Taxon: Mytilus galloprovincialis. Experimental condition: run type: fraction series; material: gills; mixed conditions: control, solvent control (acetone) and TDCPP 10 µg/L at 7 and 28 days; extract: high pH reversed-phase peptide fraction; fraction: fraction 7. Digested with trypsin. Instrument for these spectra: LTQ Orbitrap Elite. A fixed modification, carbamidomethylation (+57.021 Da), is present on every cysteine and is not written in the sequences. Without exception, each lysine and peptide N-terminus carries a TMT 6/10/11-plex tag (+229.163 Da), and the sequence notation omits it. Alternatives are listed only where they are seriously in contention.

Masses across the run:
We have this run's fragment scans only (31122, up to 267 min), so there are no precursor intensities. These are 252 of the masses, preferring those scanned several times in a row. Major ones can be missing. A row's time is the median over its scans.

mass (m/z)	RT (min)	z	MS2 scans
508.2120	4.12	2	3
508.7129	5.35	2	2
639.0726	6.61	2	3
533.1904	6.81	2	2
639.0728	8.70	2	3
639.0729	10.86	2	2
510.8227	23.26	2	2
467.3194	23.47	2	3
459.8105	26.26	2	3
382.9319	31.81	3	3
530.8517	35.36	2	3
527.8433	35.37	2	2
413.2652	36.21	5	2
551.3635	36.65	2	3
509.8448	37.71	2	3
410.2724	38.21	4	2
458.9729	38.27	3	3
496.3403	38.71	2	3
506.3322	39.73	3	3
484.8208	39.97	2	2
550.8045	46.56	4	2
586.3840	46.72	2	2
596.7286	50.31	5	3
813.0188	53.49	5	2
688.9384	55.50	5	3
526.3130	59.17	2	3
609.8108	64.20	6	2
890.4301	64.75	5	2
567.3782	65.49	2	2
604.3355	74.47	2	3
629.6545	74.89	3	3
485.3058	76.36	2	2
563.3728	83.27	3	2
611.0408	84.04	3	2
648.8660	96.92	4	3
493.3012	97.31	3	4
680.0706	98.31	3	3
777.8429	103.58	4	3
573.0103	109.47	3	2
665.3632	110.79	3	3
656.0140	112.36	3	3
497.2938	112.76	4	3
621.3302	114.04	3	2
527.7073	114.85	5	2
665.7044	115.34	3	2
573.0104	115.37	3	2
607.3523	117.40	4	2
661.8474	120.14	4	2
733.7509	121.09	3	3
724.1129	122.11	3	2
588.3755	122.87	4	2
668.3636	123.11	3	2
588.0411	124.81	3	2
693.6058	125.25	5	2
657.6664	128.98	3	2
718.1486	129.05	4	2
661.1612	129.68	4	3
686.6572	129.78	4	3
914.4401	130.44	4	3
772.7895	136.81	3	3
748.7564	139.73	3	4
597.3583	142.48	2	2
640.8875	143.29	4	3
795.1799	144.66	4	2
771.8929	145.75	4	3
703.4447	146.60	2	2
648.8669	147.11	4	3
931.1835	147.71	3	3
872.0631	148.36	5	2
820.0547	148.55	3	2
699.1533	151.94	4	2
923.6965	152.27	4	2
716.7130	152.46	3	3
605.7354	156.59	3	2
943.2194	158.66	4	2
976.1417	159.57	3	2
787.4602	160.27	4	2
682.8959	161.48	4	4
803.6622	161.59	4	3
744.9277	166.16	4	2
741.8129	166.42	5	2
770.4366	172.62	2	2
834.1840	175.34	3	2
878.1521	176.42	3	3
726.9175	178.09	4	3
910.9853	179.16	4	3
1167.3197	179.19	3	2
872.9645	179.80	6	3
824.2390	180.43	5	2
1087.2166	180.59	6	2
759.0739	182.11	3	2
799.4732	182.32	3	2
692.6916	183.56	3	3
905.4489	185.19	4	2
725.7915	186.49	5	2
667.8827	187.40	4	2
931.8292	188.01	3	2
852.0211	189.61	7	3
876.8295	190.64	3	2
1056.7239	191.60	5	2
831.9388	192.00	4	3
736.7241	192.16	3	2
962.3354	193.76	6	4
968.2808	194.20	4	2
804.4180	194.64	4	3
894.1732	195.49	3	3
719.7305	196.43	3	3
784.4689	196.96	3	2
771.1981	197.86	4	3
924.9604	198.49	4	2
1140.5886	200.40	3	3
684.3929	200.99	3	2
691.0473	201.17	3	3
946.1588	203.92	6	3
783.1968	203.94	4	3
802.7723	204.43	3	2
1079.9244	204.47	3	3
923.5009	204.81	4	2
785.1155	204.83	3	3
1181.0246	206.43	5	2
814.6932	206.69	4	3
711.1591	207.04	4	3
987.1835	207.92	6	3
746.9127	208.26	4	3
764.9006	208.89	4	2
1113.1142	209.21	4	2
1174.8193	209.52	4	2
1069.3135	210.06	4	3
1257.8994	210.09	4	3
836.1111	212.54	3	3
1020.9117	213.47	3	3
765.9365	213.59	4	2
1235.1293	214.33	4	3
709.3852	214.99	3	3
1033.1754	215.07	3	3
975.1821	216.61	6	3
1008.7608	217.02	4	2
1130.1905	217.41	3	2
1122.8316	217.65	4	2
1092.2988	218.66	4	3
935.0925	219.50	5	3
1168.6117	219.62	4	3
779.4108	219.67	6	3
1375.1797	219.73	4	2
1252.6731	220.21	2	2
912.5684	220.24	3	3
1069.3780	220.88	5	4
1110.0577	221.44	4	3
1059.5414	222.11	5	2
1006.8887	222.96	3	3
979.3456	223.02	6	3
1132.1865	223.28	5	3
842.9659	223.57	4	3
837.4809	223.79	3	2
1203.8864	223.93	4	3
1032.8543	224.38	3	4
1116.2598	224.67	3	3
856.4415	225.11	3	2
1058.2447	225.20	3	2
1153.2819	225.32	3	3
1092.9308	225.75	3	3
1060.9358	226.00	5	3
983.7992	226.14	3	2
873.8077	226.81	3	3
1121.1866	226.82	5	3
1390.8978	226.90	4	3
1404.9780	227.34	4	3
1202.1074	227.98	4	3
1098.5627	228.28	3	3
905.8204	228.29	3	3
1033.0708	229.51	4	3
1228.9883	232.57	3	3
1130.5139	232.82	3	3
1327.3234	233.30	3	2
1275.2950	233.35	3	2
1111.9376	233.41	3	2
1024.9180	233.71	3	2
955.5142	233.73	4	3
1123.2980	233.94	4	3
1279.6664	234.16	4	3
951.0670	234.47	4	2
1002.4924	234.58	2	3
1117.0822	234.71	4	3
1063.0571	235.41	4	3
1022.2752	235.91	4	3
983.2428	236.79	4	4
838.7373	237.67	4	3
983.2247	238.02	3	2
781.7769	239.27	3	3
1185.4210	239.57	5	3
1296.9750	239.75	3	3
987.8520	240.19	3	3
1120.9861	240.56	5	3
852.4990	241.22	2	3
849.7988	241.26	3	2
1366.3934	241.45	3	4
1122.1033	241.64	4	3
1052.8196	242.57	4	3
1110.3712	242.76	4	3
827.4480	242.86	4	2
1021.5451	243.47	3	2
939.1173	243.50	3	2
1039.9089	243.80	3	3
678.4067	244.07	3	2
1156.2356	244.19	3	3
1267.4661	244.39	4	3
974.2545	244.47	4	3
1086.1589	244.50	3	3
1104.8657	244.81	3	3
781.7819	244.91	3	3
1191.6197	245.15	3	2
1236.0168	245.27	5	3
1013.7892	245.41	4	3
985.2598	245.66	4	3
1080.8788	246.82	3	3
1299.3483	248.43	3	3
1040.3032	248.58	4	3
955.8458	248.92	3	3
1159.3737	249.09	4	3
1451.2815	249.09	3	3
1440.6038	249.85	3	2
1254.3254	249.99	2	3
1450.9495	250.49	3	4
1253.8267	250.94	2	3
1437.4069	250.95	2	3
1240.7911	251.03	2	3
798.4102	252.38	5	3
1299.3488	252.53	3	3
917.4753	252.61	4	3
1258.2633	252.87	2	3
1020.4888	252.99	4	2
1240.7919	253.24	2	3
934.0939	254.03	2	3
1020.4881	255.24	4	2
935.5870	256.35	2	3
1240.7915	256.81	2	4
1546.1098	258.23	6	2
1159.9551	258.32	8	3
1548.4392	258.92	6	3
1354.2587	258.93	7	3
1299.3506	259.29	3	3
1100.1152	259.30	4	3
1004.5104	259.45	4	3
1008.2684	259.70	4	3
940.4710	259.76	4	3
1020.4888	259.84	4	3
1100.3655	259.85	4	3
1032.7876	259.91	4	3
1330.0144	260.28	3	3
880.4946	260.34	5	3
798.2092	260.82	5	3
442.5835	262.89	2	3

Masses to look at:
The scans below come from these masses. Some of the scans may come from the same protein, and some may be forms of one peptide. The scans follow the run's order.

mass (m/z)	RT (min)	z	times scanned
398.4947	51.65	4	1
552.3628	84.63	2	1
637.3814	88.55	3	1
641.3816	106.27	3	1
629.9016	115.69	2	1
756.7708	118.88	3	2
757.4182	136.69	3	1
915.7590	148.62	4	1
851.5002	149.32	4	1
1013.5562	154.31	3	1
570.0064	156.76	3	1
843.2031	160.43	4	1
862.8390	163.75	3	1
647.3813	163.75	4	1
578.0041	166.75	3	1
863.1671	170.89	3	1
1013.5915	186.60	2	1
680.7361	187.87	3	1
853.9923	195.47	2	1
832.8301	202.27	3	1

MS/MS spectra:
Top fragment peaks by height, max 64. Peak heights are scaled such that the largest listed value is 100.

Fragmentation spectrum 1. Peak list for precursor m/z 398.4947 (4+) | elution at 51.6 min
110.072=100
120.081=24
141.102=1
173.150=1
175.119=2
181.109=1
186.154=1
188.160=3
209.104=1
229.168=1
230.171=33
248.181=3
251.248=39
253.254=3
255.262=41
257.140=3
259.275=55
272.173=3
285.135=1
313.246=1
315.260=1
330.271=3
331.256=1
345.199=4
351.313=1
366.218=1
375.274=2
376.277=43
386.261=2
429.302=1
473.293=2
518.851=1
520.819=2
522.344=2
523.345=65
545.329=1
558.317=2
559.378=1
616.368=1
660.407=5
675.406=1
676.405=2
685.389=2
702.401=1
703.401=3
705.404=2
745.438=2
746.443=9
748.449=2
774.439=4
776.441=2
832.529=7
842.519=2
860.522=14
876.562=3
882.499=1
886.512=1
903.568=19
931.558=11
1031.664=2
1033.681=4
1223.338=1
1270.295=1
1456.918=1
Proposed sequence: DKASAHFK (confidence 99%)
From: Glyceraldehyde-3-phosphate dehydrogenase (MGAL_10B004219, A0A8B6DZ81)
Peak assignments:
- 110.072: H immonium
- 120.081: F immonium
- 181.109: int(AH-CO)
- 209.104: int(AH)
- 230.171: tag ion
- 257.140: int(HF-CO)
- 285.135: int(HF)
- 345.199: b1
- 366.218: y4++
- 376.277: y1
- 429.302: int(KA)
- 523.345: y2
- 660.407: y3
- 832.529: a4
- 842.519: b4-H2O
- 860.522: b4
- 903.568: a5
- 931.558: b5

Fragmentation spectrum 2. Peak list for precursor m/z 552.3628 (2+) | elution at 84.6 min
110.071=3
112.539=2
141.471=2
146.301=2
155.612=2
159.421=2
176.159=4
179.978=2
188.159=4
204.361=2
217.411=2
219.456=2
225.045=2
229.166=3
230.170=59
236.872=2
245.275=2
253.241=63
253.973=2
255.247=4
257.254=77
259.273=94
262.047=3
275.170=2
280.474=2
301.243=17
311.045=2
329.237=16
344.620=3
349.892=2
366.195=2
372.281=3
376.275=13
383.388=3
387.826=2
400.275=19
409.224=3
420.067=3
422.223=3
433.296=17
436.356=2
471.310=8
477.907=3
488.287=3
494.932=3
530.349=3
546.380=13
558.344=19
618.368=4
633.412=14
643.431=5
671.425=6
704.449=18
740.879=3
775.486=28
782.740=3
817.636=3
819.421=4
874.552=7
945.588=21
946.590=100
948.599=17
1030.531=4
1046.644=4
Proposed sequence: VAASLGK (confidence 99%)
From: Myosin heavy chain 6/7 (MGAL_10B051510, A0A8B6GIC2)
Peak assignments:
- 230.170: tag ion
- 301.243: a1
- 329.237: b1
- 372.281: a2
- 376.275: y1
- 400.275: b2
- 433.296: y2
- 471.310: b3
- 530.349: a4
- 546.380: y3
- 558.344: b4
- 633.412: y4
- 643.431: a5
- 671.425: b5
- 704.449: y5
- 775.486: y6

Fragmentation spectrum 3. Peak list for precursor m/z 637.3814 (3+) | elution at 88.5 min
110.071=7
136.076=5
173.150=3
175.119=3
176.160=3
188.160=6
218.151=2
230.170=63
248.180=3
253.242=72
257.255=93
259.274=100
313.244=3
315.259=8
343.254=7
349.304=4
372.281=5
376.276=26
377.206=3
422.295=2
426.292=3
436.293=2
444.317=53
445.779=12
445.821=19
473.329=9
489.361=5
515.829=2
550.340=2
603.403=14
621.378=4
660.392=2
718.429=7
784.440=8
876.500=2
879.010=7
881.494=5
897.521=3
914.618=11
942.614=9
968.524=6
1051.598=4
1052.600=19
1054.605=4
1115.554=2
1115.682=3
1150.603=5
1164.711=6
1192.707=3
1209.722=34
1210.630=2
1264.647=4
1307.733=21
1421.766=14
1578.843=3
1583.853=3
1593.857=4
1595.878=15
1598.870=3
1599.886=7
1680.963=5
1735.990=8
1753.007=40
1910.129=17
Proposed sequence: LKNGASYDNIK (confidence 99%)
From: a variant or close relative of Glyceraldehyde-3-phosphate dehydrogenase (MGAL_10B004219, A0A8B6DZ81)
Peak assignments:
- 136.076: Y immonium
- 230.170: tag ion
- 315.259: a1
- 343.254: b1
- 376.276: y1
- 436.293: b4++
- 489.361: y2
- 603.403: y3
- 718.429: y4
- 784.440: y10++
- 881.494: y5
- 914.618: a5
- 942.614: b5
- 968.524: y6
- 1164.711: a7
- 1192.707: b7
- 1210.630: y9
- 1307.733: b8
- 1421.766: b9
- 1910.129: parent

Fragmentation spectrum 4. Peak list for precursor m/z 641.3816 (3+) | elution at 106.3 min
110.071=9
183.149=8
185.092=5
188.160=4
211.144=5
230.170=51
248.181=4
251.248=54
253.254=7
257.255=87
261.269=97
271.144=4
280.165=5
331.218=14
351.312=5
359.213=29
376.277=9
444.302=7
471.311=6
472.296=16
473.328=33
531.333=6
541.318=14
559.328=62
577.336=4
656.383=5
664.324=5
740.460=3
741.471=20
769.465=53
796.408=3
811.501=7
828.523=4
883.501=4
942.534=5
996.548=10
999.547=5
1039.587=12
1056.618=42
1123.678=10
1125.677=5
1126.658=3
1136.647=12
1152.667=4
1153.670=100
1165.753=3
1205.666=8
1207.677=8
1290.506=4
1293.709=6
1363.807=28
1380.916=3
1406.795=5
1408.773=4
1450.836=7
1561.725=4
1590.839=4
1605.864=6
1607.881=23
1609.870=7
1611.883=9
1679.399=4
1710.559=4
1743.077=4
Proposed sequence: ELSPLPPMAQRPK (confidence 99%)
From: Double-stranded RNA-binding protein Staufen (MGAL_10B023572, A0A8B6F9X6)
Peak assignments:
- 183.149: int(PL-CO)
- 185.092: int(SP)
- 211.144: int(PL)
- 230.170: tag ion
- 331.218: a1
- 359.213: b1
- 376.277: y1
- 444.302: a2
- 472.296: b2
- 473.328: y2
- 531.333: a3
- 541.318: b3-H2O
- 559.328: b3
- 577.336: y8++
- 656.383: b4
- 740.460: y4-NH3
- 741.471: a5
- 769.465: b5
- 811.501: y5-NH3
- 828.523: y5
- 942.534: y6-NH3
- 1039.587: y7-NH3
- 1056.618: y7
- 1136.647: y8-NH3
- 1153.670: y8
- 1293.709: b10
- 1363.807: y10
- 1450.836: y11

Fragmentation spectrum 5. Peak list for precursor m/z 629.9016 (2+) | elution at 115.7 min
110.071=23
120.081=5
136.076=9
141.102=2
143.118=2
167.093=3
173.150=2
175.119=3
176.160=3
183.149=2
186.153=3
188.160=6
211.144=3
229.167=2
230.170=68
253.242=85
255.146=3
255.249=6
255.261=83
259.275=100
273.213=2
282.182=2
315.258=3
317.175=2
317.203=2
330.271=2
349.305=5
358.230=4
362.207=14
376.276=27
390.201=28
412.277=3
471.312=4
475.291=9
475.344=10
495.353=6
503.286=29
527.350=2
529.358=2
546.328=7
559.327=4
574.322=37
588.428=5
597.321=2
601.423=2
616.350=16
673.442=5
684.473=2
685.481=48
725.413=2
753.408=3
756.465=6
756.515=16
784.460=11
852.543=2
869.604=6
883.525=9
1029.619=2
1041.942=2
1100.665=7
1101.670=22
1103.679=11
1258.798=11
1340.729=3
Proposed sequence: CLAPLVK (confidence 99%)
From: Glyceraldehyde-3-phosphate dehydrogenase (MGAL_10B004219, A0A8B6DZ81)
Peak assignments:
- 230.170: tag ion
- 282.182: int(LAP)
- 362.207: a1
- 376.276: y1
- 390.201: b1
- 475.291: a2
- 475.344: y2
- 503.286: b2
- 546.328: a3
- 574.322: b3
- 588.428: y3
- 685.481: y4
- 756.465: a5
- 756.515: y5
- 784.460: b5
- 869.604: y6
- 883.525: b6
- 1258.798: parent

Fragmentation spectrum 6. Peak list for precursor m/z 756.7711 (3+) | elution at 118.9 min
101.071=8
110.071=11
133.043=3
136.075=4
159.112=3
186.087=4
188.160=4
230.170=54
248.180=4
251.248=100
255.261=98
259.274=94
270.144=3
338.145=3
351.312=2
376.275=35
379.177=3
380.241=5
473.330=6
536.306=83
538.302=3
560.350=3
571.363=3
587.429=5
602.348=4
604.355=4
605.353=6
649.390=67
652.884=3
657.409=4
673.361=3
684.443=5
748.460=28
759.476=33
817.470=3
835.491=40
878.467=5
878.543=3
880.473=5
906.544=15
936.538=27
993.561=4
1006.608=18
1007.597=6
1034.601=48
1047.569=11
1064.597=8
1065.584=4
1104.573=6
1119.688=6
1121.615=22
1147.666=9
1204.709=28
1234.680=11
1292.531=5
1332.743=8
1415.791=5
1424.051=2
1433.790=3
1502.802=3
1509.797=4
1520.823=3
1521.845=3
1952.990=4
Proposed sequence: KGDFQLGQTSVICK (confidence 99%)
From: Glutathione S-transferase (MGAL_10B047883, A0A8B6CJJ3)
Peak assignments:
- 101.071: Q immonium
- 133.043: C(cam) immonium
- 186.087: int(GQ)
- 230.170: tag ion
- 376.275: y1
- 380.241: b3++
- 536.306: y2
- 587.429: b1
- 649.390: y3
- 748.460: y4
- 759.476: b3
- 817.470: y5-H2O
- 835.491: y5
- 906.544: b4
- 936.538: y6
- 1006.608: a5
- 1034.601: b5
- 1047.569: y7-NH3
- 1064.597: y7
- 1121.615: y8
- 1204.709: b7
- 1415.791: b9-H2O

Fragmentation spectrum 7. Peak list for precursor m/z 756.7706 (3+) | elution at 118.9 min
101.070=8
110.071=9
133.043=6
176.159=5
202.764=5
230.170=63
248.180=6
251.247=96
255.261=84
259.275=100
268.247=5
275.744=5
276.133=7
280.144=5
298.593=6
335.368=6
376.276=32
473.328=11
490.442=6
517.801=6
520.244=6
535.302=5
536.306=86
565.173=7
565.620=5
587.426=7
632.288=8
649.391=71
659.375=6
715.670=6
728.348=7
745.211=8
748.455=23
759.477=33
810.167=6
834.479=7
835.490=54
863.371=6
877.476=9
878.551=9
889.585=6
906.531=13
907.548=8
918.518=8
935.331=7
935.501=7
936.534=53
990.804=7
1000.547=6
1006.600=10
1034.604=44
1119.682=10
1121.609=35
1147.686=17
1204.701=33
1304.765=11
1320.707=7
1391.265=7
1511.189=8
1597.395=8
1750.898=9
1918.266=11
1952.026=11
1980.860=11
The same precursor as scan 6 and at about the same time. Recurring here: that scan's b7, y1, y2, y3, y4, y5, y6 and y8.
Proposed sequence: KGDFQLGQTSVICK (confidence 99%)
From: Glutathione S-transferase (MGAL_10B047883, A0A8B6CJJ3)
Peak assignments:
- 101.070: Q immonium
- 133.043: C(cam) immonium
- 230.170: tag ion
- 276.133: int(FQ)
- 376.276: y1
- 517.801: b5++
- 536.306: y2
- 587.426: b1
- 649.391: y3
- 748.455: y4
- 759.477: b3
- 835.490: y5
- 878.551: a4
- 906.531: b4
- 918.518: y6-H2O
- 936.534: y6
- 1006.600: a5
- 1034.604: b5
- 1121.609: y8
- 1147.686: b6
- 1204.701: b7

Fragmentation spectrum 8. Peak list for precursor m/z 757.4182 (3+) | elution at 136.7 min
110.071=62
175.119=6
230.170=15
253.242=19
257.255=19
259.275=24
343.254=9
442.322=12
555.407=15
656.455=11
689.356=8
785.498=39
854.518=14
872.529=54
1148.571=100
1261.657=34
Proposed sequence: IVLTESHIGGTMIGEQISR (confidence 99%)
From: Prostaglandin reductase 1 (MGAL_10B012556, A0A8B6D491)
Peak assignments:
- 110.071: H immonium
- 175.119: y1
- 230.170: tag ion
- 343.254: b1
- 442.322: b2
- 555.407: b3
- 656.455: b4
- 689.356: y6
- 785.498: b5
- 854.518: b6-H2O
- 872.529: b6
- 1148.571: y11
- 1261.657: y12

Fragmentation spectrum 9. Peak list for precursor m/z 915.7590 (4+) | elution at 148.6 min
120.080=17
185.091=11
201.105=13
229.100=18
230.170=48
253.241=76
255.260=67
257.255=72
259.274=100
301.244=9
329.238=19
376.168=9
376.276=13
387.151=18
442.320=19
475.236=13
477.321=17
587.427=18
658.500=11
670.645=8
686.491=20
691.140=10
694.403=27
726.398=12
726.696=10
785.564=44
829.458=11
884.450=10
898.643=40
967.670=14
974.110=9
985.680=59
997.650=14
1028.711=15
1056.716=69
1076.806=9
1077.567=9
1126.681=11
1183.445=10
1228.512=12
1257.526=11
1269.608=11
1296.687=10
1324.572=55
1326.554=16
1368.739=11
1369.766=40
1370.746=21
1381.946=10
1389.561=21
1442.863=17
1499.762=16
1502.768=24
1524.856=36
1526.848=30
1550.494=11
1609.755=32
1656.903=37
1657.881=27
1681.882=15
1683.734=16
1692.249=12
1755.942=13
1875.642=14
Proposed sequence: KVVISAPSSDSPMFVMGVNEEKYTK (confidence 99%)
From: Glyceraldehyde-3-phosphate dehydrogenase (MGAL_10B004219, A0A8B6DZ81)
Peak assignments:
- 120.080: F immonium
- 230.170: tag ion
- 376.168: int(PMF)
- 376.276: y1
- 387.151: int(PSSD)
- 475.236: int(PMFV)
- 477.321: y2
- 587.427: b1
- 658.500: a2
- 686.491: b2
- 726.398: y8-NH3++
- 785.564: b3
- 898.643: b4
- 967.670: b5-H2O
- 985.680: b5
- 997.650: y4
- 1056.716: b6
- 1126.681: y5
- 1369.766: y7
- 1442.863: b10
- 1656.903: y10
- 1755.942: y11

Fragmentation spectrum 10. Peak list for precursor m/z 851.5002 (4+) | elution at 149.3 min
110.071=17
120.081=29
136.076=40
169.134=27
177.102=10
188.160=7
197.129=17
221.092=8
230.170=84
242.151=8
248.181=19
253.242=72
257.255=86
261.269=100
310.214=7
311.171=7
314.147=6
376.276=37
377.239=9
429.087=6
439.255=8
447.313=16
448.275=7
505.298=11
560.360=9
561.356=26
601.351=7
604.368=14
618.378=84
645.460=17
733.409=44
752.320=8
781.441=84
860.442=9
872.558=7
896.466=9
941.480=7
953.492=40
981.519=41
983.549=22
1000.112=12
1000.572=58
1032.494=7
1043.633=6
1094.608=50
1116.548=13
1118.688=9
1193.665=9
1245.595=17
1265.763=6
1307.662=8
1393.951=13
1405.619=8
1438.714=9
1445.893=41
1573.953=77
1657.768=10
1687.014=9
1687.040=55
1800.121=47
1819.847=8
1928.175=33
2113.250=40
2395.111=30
Proposed sequence: KKGSLEDQIIQANPVLEAYGNAK (confidence 99%)
From: Myosin heavy chain 6/7 (MGAL_10B051510, A0A8B6GIC2)
Peak assignments:
- 136.076: Y immonium
- 169.134: int(PV-CO)
- 197.129: int(PV)
- 221.092: int(YG)
- 230.170: tag ion
- 242.151: int(QI)
- 310.214: int(PVL)
- 311.171: int(NPV)
- 314.147: int(QAN)
- 376.276: y1
- 439.255: int(PVLE)
- 447.313: y2
- 561.356: y3
- 601.351: y4-NH3
- 618.378: y4
- 781.441: y5
- 981.519: y7
- 1000.112: b12++
- 1094.608: y8
- 1193.665: y9
- 1445.893: b7
- 1573.953: b8
- 1687.040: b9
- 1800.121: b10
- 1928.175: b11
- 2113.250: b13

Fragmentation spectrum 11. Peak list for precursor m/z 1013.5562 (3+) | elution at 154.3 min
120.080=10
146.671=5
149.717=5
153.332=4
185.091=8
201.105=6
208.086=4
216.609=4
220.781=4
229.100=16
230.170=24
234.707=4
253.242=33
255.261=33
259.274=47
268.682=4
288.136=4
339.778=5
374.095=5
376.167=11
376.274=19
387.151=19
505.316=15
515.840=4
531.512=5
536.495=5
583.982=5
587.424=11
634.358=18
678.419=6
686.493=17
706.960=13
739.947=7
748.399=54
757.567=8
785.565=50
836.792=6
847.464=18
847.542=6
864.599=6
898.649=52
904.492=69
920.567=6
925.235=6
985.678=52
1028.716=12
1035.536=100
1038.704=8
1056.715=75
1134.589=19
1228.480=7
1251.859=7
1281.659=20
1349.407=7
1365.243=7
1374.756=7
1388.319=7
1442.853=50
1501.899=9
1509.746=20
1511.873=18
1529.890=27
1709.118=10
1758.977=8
Against scan 9, the neutral mass is about 621.36 Da lighter. Recurring here: scan 9's b1, b2, b3, b4, b5, b6, b10 and y1. Moved by the same mass: that scan's y5 to 505.316 (y2 here), y7 to 748.399 (y4 here), y10 to 1035.536 (y7 here), y11 to 1134.589 (y8 here).
Proposed sequence: KVVISAPSSDSPMFVMGVNEEK (confidence 99%)
From: Glyceraldehyde-3-phosphate dehydrogenase (MGAL_10B004219, A0A8B6DZ81)
Peak assignments:
- 120.080: F immonium
- 185.091: int(PS)
- 201.105: int(PM-CO)
- 229.100: int(PM)
- 230.170: tag ion
- 288.136: int(VMG)
- 376.167: int(PMF)
- 376.274: y1
- 387.151: int(PSSD)
- 505.316: y2
- 587.424: b1
- 634.358: y3
- 686.493: b2
- 748.399: y4
- 757.567: a3
- 785.565: b3
- 847.464: y5
- 898.649: b4
- 904.492: y6
- 985.678: b5
- 1028.716: a6
- 1035.536: y7
- 1038.704: b6-H2O
- 1056.715: b6
- 1134.589: y8
- 1281.659: y9
- 1442.853: b10
- 1501.899: a11
- 1509.746: y11
- 1511.873: b11-H2O
- 1529.890: b11

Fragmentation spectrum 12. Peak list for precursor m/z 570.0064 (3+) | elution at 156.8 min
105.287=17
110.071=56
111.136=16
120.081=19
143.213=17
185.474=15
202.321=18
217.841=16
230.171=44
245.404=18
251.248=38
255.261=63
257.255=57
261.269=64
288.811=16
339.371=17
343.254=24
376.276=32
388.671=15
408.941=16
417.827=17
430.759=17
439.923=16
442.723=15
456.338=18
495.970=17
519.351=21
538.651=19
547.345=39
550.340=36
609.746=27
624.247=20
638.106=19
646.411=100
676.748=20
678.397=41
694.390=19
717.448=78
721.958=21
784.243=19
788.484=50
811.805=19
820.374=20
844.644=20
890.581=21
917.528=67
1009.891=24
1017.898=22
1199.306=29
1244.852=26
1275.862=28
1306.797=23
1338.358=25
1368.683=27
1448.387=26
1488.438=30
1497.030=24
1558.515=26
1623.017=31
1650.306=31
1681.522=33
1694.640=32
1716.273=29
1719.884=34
Proposed sequence: LGFVAAEIQSSK (confidence 99%)
From: Myosin heavy chain 6/7 (MGAL_10B051510, A0A8B6GIC2)
Peak assignments:
- 120.081: F immonium
- 230.171: tag ion
- 343.254: b1
- 376.276: y1
- 519.351: a3
- 547.345: b3
- 550.340: y3
- 646.411: b4
- 678.397: y4
- 717.448: b5
- 788.484: b6
- 917.528: b7

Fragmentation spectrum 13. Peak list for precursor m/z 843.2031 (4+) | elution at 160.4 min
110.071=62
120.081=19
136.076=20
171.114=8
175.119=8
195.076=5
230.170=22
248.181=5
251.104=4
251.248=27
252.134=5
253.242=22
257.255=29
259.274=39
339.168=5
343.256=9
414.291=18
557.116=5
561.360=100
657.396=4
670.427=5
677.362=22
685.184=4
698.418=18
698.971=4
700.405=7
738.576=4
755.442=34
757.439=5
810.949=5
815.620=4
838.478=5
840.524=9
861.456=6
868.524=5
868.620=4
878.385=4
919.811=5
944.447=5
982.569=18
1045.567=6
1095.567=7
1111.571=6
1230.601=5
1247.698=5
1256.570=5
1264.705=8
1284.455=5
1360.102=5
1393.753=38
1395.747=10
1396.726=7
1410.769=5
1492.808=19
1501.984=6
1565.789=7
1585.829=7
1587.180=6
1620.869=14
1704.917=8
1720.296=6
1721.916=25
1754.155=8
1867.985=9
Proposed sequence: LAFHGINPTASYFTQVEETKPYIER (confidence 99%)
From: Glutathione S-transferase (MGAL_10B047883, A0A8B6CJJ3)
Peak assignments:
- 110.071: H immonium
- 120.081: F immonium
- 136.076: Y immonium
- 171.114: int(GI)
- 175.119: y1
- 230.170: tag ion
- 251.104: int(SY)
- 343.256: b1
- 414.291: b2
- 561.360: b3
- 670.427: a4
- 677.362: y5
- 698.418: b4
- 755.442: b5
- 810.949: y11++
- 840.524: a6
- 868.524: b6
- 982.569: b7
- 1095.567: y16++
- 1264.705: y8
- 1393.753: y9
- 1395.747: b21++
- 1492.808: y10
- 1620.869: y11
- 1721.916: y12

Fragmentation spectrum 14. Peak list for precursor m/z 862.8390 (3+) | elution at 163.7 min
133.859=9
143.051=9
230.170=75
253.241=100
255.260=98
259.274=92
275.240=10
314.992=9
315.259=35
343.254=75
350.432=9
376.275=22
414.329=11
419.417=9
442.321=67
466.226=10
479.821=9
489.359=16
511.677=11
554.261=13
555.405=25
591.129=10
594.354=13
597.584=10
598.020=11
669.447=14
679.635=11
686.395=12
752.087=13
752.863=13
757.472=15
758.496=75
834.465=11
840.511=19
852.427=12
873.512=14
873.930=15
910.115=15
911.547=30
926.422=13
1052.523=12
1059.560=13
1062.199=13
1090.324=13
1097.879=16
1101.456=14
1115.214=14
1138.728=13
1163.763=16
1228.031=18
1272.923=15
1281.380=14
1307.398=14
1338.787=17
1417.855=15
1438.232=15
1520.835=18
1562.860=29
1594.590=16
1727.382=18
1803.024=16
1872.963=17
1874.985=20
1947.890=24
Proposed sequence: LVINGNAITVFGERDPTAIK (confidence 99%)
From: Glyceraldehyde-3-phosphate dehydrogenase (MGAL_10B004219, A0A8B6DZ81)
Peak assignments:
- 230.170: tag ion
- 315.259: a1
- 343.254: b1
- 376.275: y1
- 414.329: a2
- 442.321: b2
- 489.359: y2
- 555.405: b3
- 669.447: b4
- 758.496: y5
- 840.511: b6
- 911.547: b7
- 1562.860: y12

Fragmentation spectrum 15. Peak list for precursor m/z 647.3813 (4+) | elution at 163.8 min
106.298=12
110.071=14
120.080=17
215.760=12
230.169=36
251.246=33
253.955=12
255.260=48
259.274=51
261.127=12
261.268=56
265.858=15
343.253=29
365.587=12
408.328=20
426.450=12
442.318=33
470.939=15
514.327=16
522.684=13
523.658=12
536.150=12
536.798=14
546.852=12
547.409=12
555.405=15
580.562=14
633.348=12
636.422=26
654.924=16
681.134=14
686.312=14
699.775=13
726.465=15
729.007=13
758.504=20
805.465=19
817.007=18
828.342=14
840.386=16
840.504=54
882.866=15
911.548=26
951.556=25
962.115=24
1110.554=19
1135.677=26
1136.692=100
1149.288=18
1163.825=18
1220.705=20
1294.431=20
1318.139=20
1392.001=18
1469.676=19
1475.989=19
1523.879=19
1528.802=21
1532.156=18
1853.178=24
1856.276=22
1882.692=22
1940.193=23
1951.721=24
The same neutral mass as scan 14, at another charge and at about the same time. Shared peaks include scan 14's b1, b2, b3, b6, b7 and y5.
Proposed sequence: LVINGNAITVFGERDPTAIK (confidence 90%)
From: Glyceraldehyde-3-phosphate dehydrogenase (MGAL_10B004219, A0A8B6DZ81)
Peak assignments:
- 120.080: F immonium
- 230.169: tag ion
- 343.253: b1
- 442.318: b2
- 555.405: b3
- 726.465: b5
- 758.504: y5
- 840.504: b6
- 911.548: b7

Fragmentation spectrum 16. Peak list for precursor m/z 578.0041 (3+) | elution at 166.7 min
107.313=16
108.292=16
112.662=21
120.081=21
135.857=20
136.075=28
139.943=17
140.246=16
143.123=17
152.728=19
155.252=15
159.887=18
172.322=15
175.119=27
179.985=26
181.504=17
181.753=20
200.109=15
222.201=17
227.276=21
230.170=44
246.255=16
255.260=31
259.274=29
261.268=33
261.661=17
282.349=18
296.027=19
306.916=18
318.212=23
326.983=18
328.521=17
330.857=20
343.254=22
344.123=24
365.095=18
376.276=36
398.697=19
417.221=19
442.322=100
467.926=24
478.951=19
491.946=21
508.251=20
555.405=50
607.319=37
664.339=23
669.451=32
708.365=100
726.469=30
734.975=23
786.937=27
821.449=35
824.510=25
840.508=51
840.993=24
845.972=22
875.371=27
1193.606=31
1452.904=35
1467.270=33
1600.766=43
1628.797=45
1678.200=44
Against scan 14, the neutral mass is about 854.50 Da lighter. Shared peaks include that scan's b1, b2, b3, b4 and b6. Moved by the same mass: that scan's y12 to 708.365 (y6 here).
Proposed sequence: LVINGNAITVFGER (confidence 99%)
From: Glyceraldehyde-3-phosphate dehydrogenase (MGAL_10B004219, A0A8B6DZ81)
Peak assignments:
- 120.081: F immonium
- 175.119: y1
- 230.170: tag ion
- 343.254: b1
- 442.322: b2
- 508.251: y4
- 555.405: b3
- 607.319: y5
- 669.451: b4
- 708.365: y6
- 726.469: b5
- 821.449: y7
- 840.508: b6

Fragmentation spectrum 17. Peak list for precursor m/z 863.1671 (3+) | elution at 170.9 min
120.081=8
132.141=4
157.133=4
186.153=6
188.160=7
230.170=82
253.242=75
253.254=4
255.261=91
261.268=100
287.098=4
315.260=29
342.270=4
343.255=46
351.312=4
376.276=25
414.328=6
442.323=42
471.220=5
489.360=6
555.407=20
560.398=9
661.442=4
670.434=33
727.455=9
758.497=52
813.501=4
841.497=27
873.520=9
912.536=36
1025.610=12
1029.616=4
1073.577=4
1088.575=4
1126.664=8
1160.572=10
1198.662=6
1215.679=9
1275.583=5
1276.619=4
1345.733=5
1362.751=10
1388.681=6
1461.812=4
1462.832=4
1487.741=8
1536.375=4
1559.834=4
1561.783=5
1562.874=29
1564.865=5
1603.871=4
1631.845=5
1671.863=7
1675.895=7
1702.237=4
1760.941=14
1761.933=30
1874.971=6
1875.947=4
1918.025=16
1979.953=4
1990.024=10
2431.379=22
Compared with scan 15, the neutral mass is about 0.98 Da heavier. The peaks in common include that scan's b1, b2, b3 and y5. Shifted by that mass: that scan's b5 to 727.455, b6 to 841.497, b7 to 912.536.
Proposed sequence: LVIN[+0.9840]GNAITVFGERDPTAIK (confidence 99%)
From: Glyceraldehyde-3-phosphate dehydrogenase (MGAL_10B004219, A0A8B6DZ81)
Peak assignments:
- 120.081: F immonium
- 230.170: tag ion
- 287.098: int(N[+0.9840]GN)
- 315.260: a1
- 343.255: b1
- 376.276: y1
- 414.328: a2
- 442.323: b2
- 489.360: y2
- 555.407: b3
- 560.398: y3
- 661.442: y4
- 670.434: b4
- 727.455: b5
- 758.497: y5
- 813.501: a6
- 841.497: b6
- 873.520: y6
- 912.536: b7
- 1025.610: b8
- 1029.616: y7
- 1073.577: y18++
- 1126.664: b9
- 1198.662: y9-NH3
- 1215.679: y9
- 1345.733: y10-NH3
- 1362.751: y10
- 1461.812: y11
- 1562.874: y12

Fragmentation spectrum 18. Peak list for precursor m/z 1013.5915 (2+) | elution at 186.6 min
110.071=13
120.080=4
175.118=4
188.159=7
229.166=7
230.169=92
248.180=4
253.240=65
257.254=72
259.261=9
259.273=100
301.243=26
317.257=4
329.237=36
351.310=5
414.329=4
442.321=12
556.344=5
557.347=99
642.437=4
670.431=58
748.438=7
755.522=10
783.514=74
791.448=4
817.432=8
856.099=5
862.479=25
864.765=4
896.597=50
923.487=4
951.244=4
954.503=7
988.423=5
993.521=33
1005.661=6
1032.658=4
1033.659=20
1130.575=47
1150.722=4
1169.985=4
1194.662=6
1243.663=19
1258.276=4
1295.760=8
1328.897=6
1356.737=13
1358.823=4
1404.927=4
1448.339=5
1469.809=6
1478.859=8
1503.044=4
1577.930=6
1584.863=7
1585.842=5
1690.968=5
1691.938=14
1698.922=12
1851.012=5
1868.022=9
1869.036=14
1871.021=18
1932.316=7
Proposed sequence: VIDLLLHMNKVDSA (confidence 99%)
From: Glyceraldehyde-3-phosphate dehydrogenase (MGAL_10B004219, A0A8B6DZ81)
Peak assignments:
- 110.071: H immonium
- 230.169: tag ion
- 301.243: a1
- 329.237: b1
- 414.329: a2
- 442.321: b2
- 557.347: b3
- 642.437: a4
- 670.431: b4
- 748.438: y5
- 755.522: a5
- 783.514: b5
- 862.479: y6
- 896.597: b6
- 993.521: y7
- 1005.661: a7
- 1033.659: b7
- 1130.575: y8
- 1243.663: y9
- 1356.737: y10
- 1584.863: y12

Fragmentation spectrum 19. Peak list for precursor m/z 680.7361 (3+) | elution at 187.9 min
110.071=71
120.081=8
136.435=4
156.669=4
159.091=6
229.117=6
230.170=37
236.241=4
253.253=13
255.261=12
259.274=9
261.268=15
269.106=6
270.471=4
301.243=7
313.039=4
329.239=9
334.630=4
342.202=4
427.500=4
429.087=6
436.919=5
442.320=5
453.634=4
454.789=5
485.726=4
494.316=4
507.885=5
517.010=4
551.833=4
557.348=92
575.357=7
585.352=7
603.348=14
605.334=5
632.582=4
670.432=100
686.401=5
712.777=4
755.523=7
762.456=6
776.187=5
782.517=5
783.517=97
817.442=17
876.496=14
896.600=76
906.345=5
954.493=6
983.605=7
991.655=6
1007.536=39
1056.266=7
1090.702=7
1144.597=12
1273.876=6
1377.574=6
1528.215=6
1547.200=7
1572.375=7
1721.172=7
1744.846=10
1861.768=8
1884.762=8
Proposed sequence: none found

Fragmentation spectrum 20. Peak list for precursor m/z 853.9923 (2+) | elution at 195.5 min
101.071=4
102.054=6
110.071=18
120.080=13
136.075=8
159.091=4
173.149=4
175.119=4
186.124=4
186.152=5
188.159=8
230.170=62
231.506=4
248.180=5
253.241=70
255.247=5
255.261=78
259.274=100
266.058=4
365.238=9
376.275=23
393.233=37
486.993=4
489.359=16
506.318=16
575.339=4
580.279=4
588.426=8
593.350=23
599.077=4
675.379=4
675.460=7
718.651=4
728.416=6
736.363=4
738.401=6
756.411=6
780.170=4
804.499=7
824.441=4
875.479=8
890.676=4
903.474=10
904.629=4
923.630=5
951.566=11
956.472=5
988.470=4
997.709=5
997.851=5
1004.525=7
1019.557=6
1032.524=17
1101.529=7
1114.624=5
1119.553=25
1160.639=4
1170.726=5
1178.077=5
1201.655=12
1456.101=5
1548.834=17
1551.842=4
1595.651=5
Proposed sequence: YLSYFESVLK (confidence 99%)
From: Glutathione S-transferase (MGAL_10B047883, A0A8B6CJJ3)
Peak assignments:
- 102.054: E immonium
- 120.080: F immonium
- 136.075: Y immonium
- 230.170: tag ion
- 365.238: a1
- 376.275: y1
- 393.233: b1
- 489.359: y2
- 506.318: b2
- 575.339: b3-H2O
- 588.426: y3
- 593.350: b3
- 675.460: y4
- 728.416: a4
- 738.401: b4-H2O
- 756.411: b4
- 804.499: y5
- 875.479: a5
- 903.474: b5
- 951.566: y6
- 1004.525: a6
- 1032.524: b6
- 1101.529: b7-H2O
- 1114.624: y7
- 1119.553: b7
- 1201.655: y8

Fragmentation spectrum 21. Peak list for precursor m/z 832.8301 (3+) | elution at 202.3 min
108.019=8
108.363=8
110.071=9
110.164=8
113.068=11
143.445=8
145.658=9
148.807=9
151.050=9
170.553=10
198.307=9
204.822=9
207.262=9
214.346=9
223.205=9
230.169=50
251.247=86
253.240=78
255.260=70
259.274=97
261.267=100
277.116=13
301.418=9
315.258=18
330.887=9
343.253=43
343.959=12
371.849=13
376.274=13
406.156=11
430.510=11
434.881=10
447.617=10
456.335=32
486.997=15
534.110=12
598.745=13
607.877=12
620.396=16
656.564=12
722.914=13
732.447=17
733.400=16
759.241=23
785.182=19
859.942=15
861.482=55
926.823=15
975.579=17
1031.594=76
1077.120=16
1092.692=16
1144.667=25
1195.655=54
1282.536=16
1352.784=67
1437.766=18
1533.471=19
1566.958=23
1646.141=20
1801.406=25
Proposed sequence: LIFEELGIPYKDMIK (confidence 99%)
From: Glutathione S-transferase (MGAL_10B047883, A0A8B6CJJ3)
Peak assignments:
- 230.169: tag ion
- 315.258: a1
- 343.253: b1
- 376.274: y1
- 406.156: int(FEE)
- 456.335: b2
- 620.396: y3
- 732.447: b4
- 733.400: int(PYKD)
- 861.482: b5
- 1031.594: b7
- 1092.692: y5
- 1144.667: b8
- 1352.784: y7

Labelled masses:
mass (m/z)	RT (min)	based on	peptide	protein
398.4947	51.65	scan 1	DKASAHFK	Glyceraldehyde-3-phosphate dehydrogenase (A0A8B6DZ81)
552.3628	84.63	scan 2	VAASLGK	Myosin heavy chain 6/7 (A0A8B6GIC2)
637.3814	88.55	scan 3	LKNGASYDNIK	a variant or close relative of Glyceraldehyde-3-phosphate dehydrogenase (A0A8B6DZ81)
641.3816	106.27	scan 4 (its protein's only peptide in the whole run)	ELSPLPPMAQRPK	Double-stranded RNA-binding protein Staufen (A0A8B6F9X6) (rests on one peptide)
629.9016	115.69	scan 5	CLAPLVK	Glyceraldehyde-3-phosphate dehydrogenase (A0A8B6DZ81)
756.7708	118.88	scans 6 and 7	KGDFQLGQTSVICK	Glutathione S-transferase (A0A8B6CJJ3)
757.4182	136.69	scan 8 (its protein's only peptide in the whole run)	IVLTESHIGGTMIGEQISR	Prostaglandin reductase 1 (A0A8B6D491) (rests on one peptide)
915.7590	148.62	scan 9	KVVISAPSSDSPMFVMGVNEEKYTK	Glyceraldehyde-3-phosphate dehydrogenase (A0A8B6DZ81)
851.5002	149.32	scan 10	KKGSLEDQIIQANPVLEAYGNAK	Myosin heavy chain 6/7 (A0A8B6GIC2)
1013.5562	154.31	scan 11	KVVISAPSSDSPMFVMGVNEEK	Glyceraldehyde-3-phosphate dehydrogenase (A0A8B6DZ81)
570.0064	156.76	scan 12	LGFVAAEIQSSK	Myosin heavy chain 6/7 (A0A8B6GIC2)
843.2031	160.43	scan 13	LAFHGINPTASYFTQVEETKPYIER	Glutathione S-transferase (A0A8B6CJJ3)
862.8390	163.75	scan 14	LVINGNAITVFGERDPTAIK	Glyceraldehyde-3-phosphate dehydrogenase (A0A8B6DZ81)
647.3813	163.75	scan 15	LVINGNAITVFGERDPTAIK	Glyceraldehyde-3-phosphate dehydrogenase (A0A8B6DZ81)
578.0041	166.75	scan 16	LVINGNAITVFGER	Glyceraldehyde-3-phosphate dehydrogenase (A0A8B6DZ81)
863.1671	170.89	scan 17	LVIN[+0.9840]GNAITVFGERDPTAIK	Glyceraldehyde-3-phosphate dehydrogenase (A0A8B6DZ81)
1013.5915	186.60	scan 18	VIDLLLHMNKVDSA	Glyceraldehyde-3-phosphate dehydrogenase (A0A8B6DZ81)
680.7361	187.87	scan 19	unassigned	-
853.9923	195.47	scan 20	YLSYFESVLK	Glutathione S-transferase (A0A8B6CJJ3)
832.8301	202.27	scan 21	LIFEELGIPYKDMIK	Glutathione S-transferase (A0A8B6CJJ3)

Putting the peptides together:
- Scans 1, 3, 5, 9, 11, 14, 15, 16, 17 and 18: 8 peptides of Glyceraldehyde-3-phosphate dehydrogenase (MGAL_10B004219, A0A8B6DZ81) or of its close relatives.
- Scans 2, 10 and 12: 3 peptides of Myosin heavy chain 6/7 (MGAL_10B051510, A0A8B6GIC2). These scans cover residues 42-53, 197-203 and 217-239 of its 1743 residues.
- Scans 6, 7, 13, 20 and 21: 4 peptides of Glutathione S-transferase (MGAL_10B047883, A0A8B6CJJ3). These scans cover residues 36-50, 78-91, 126-150 and 159-168 of its 244 residues.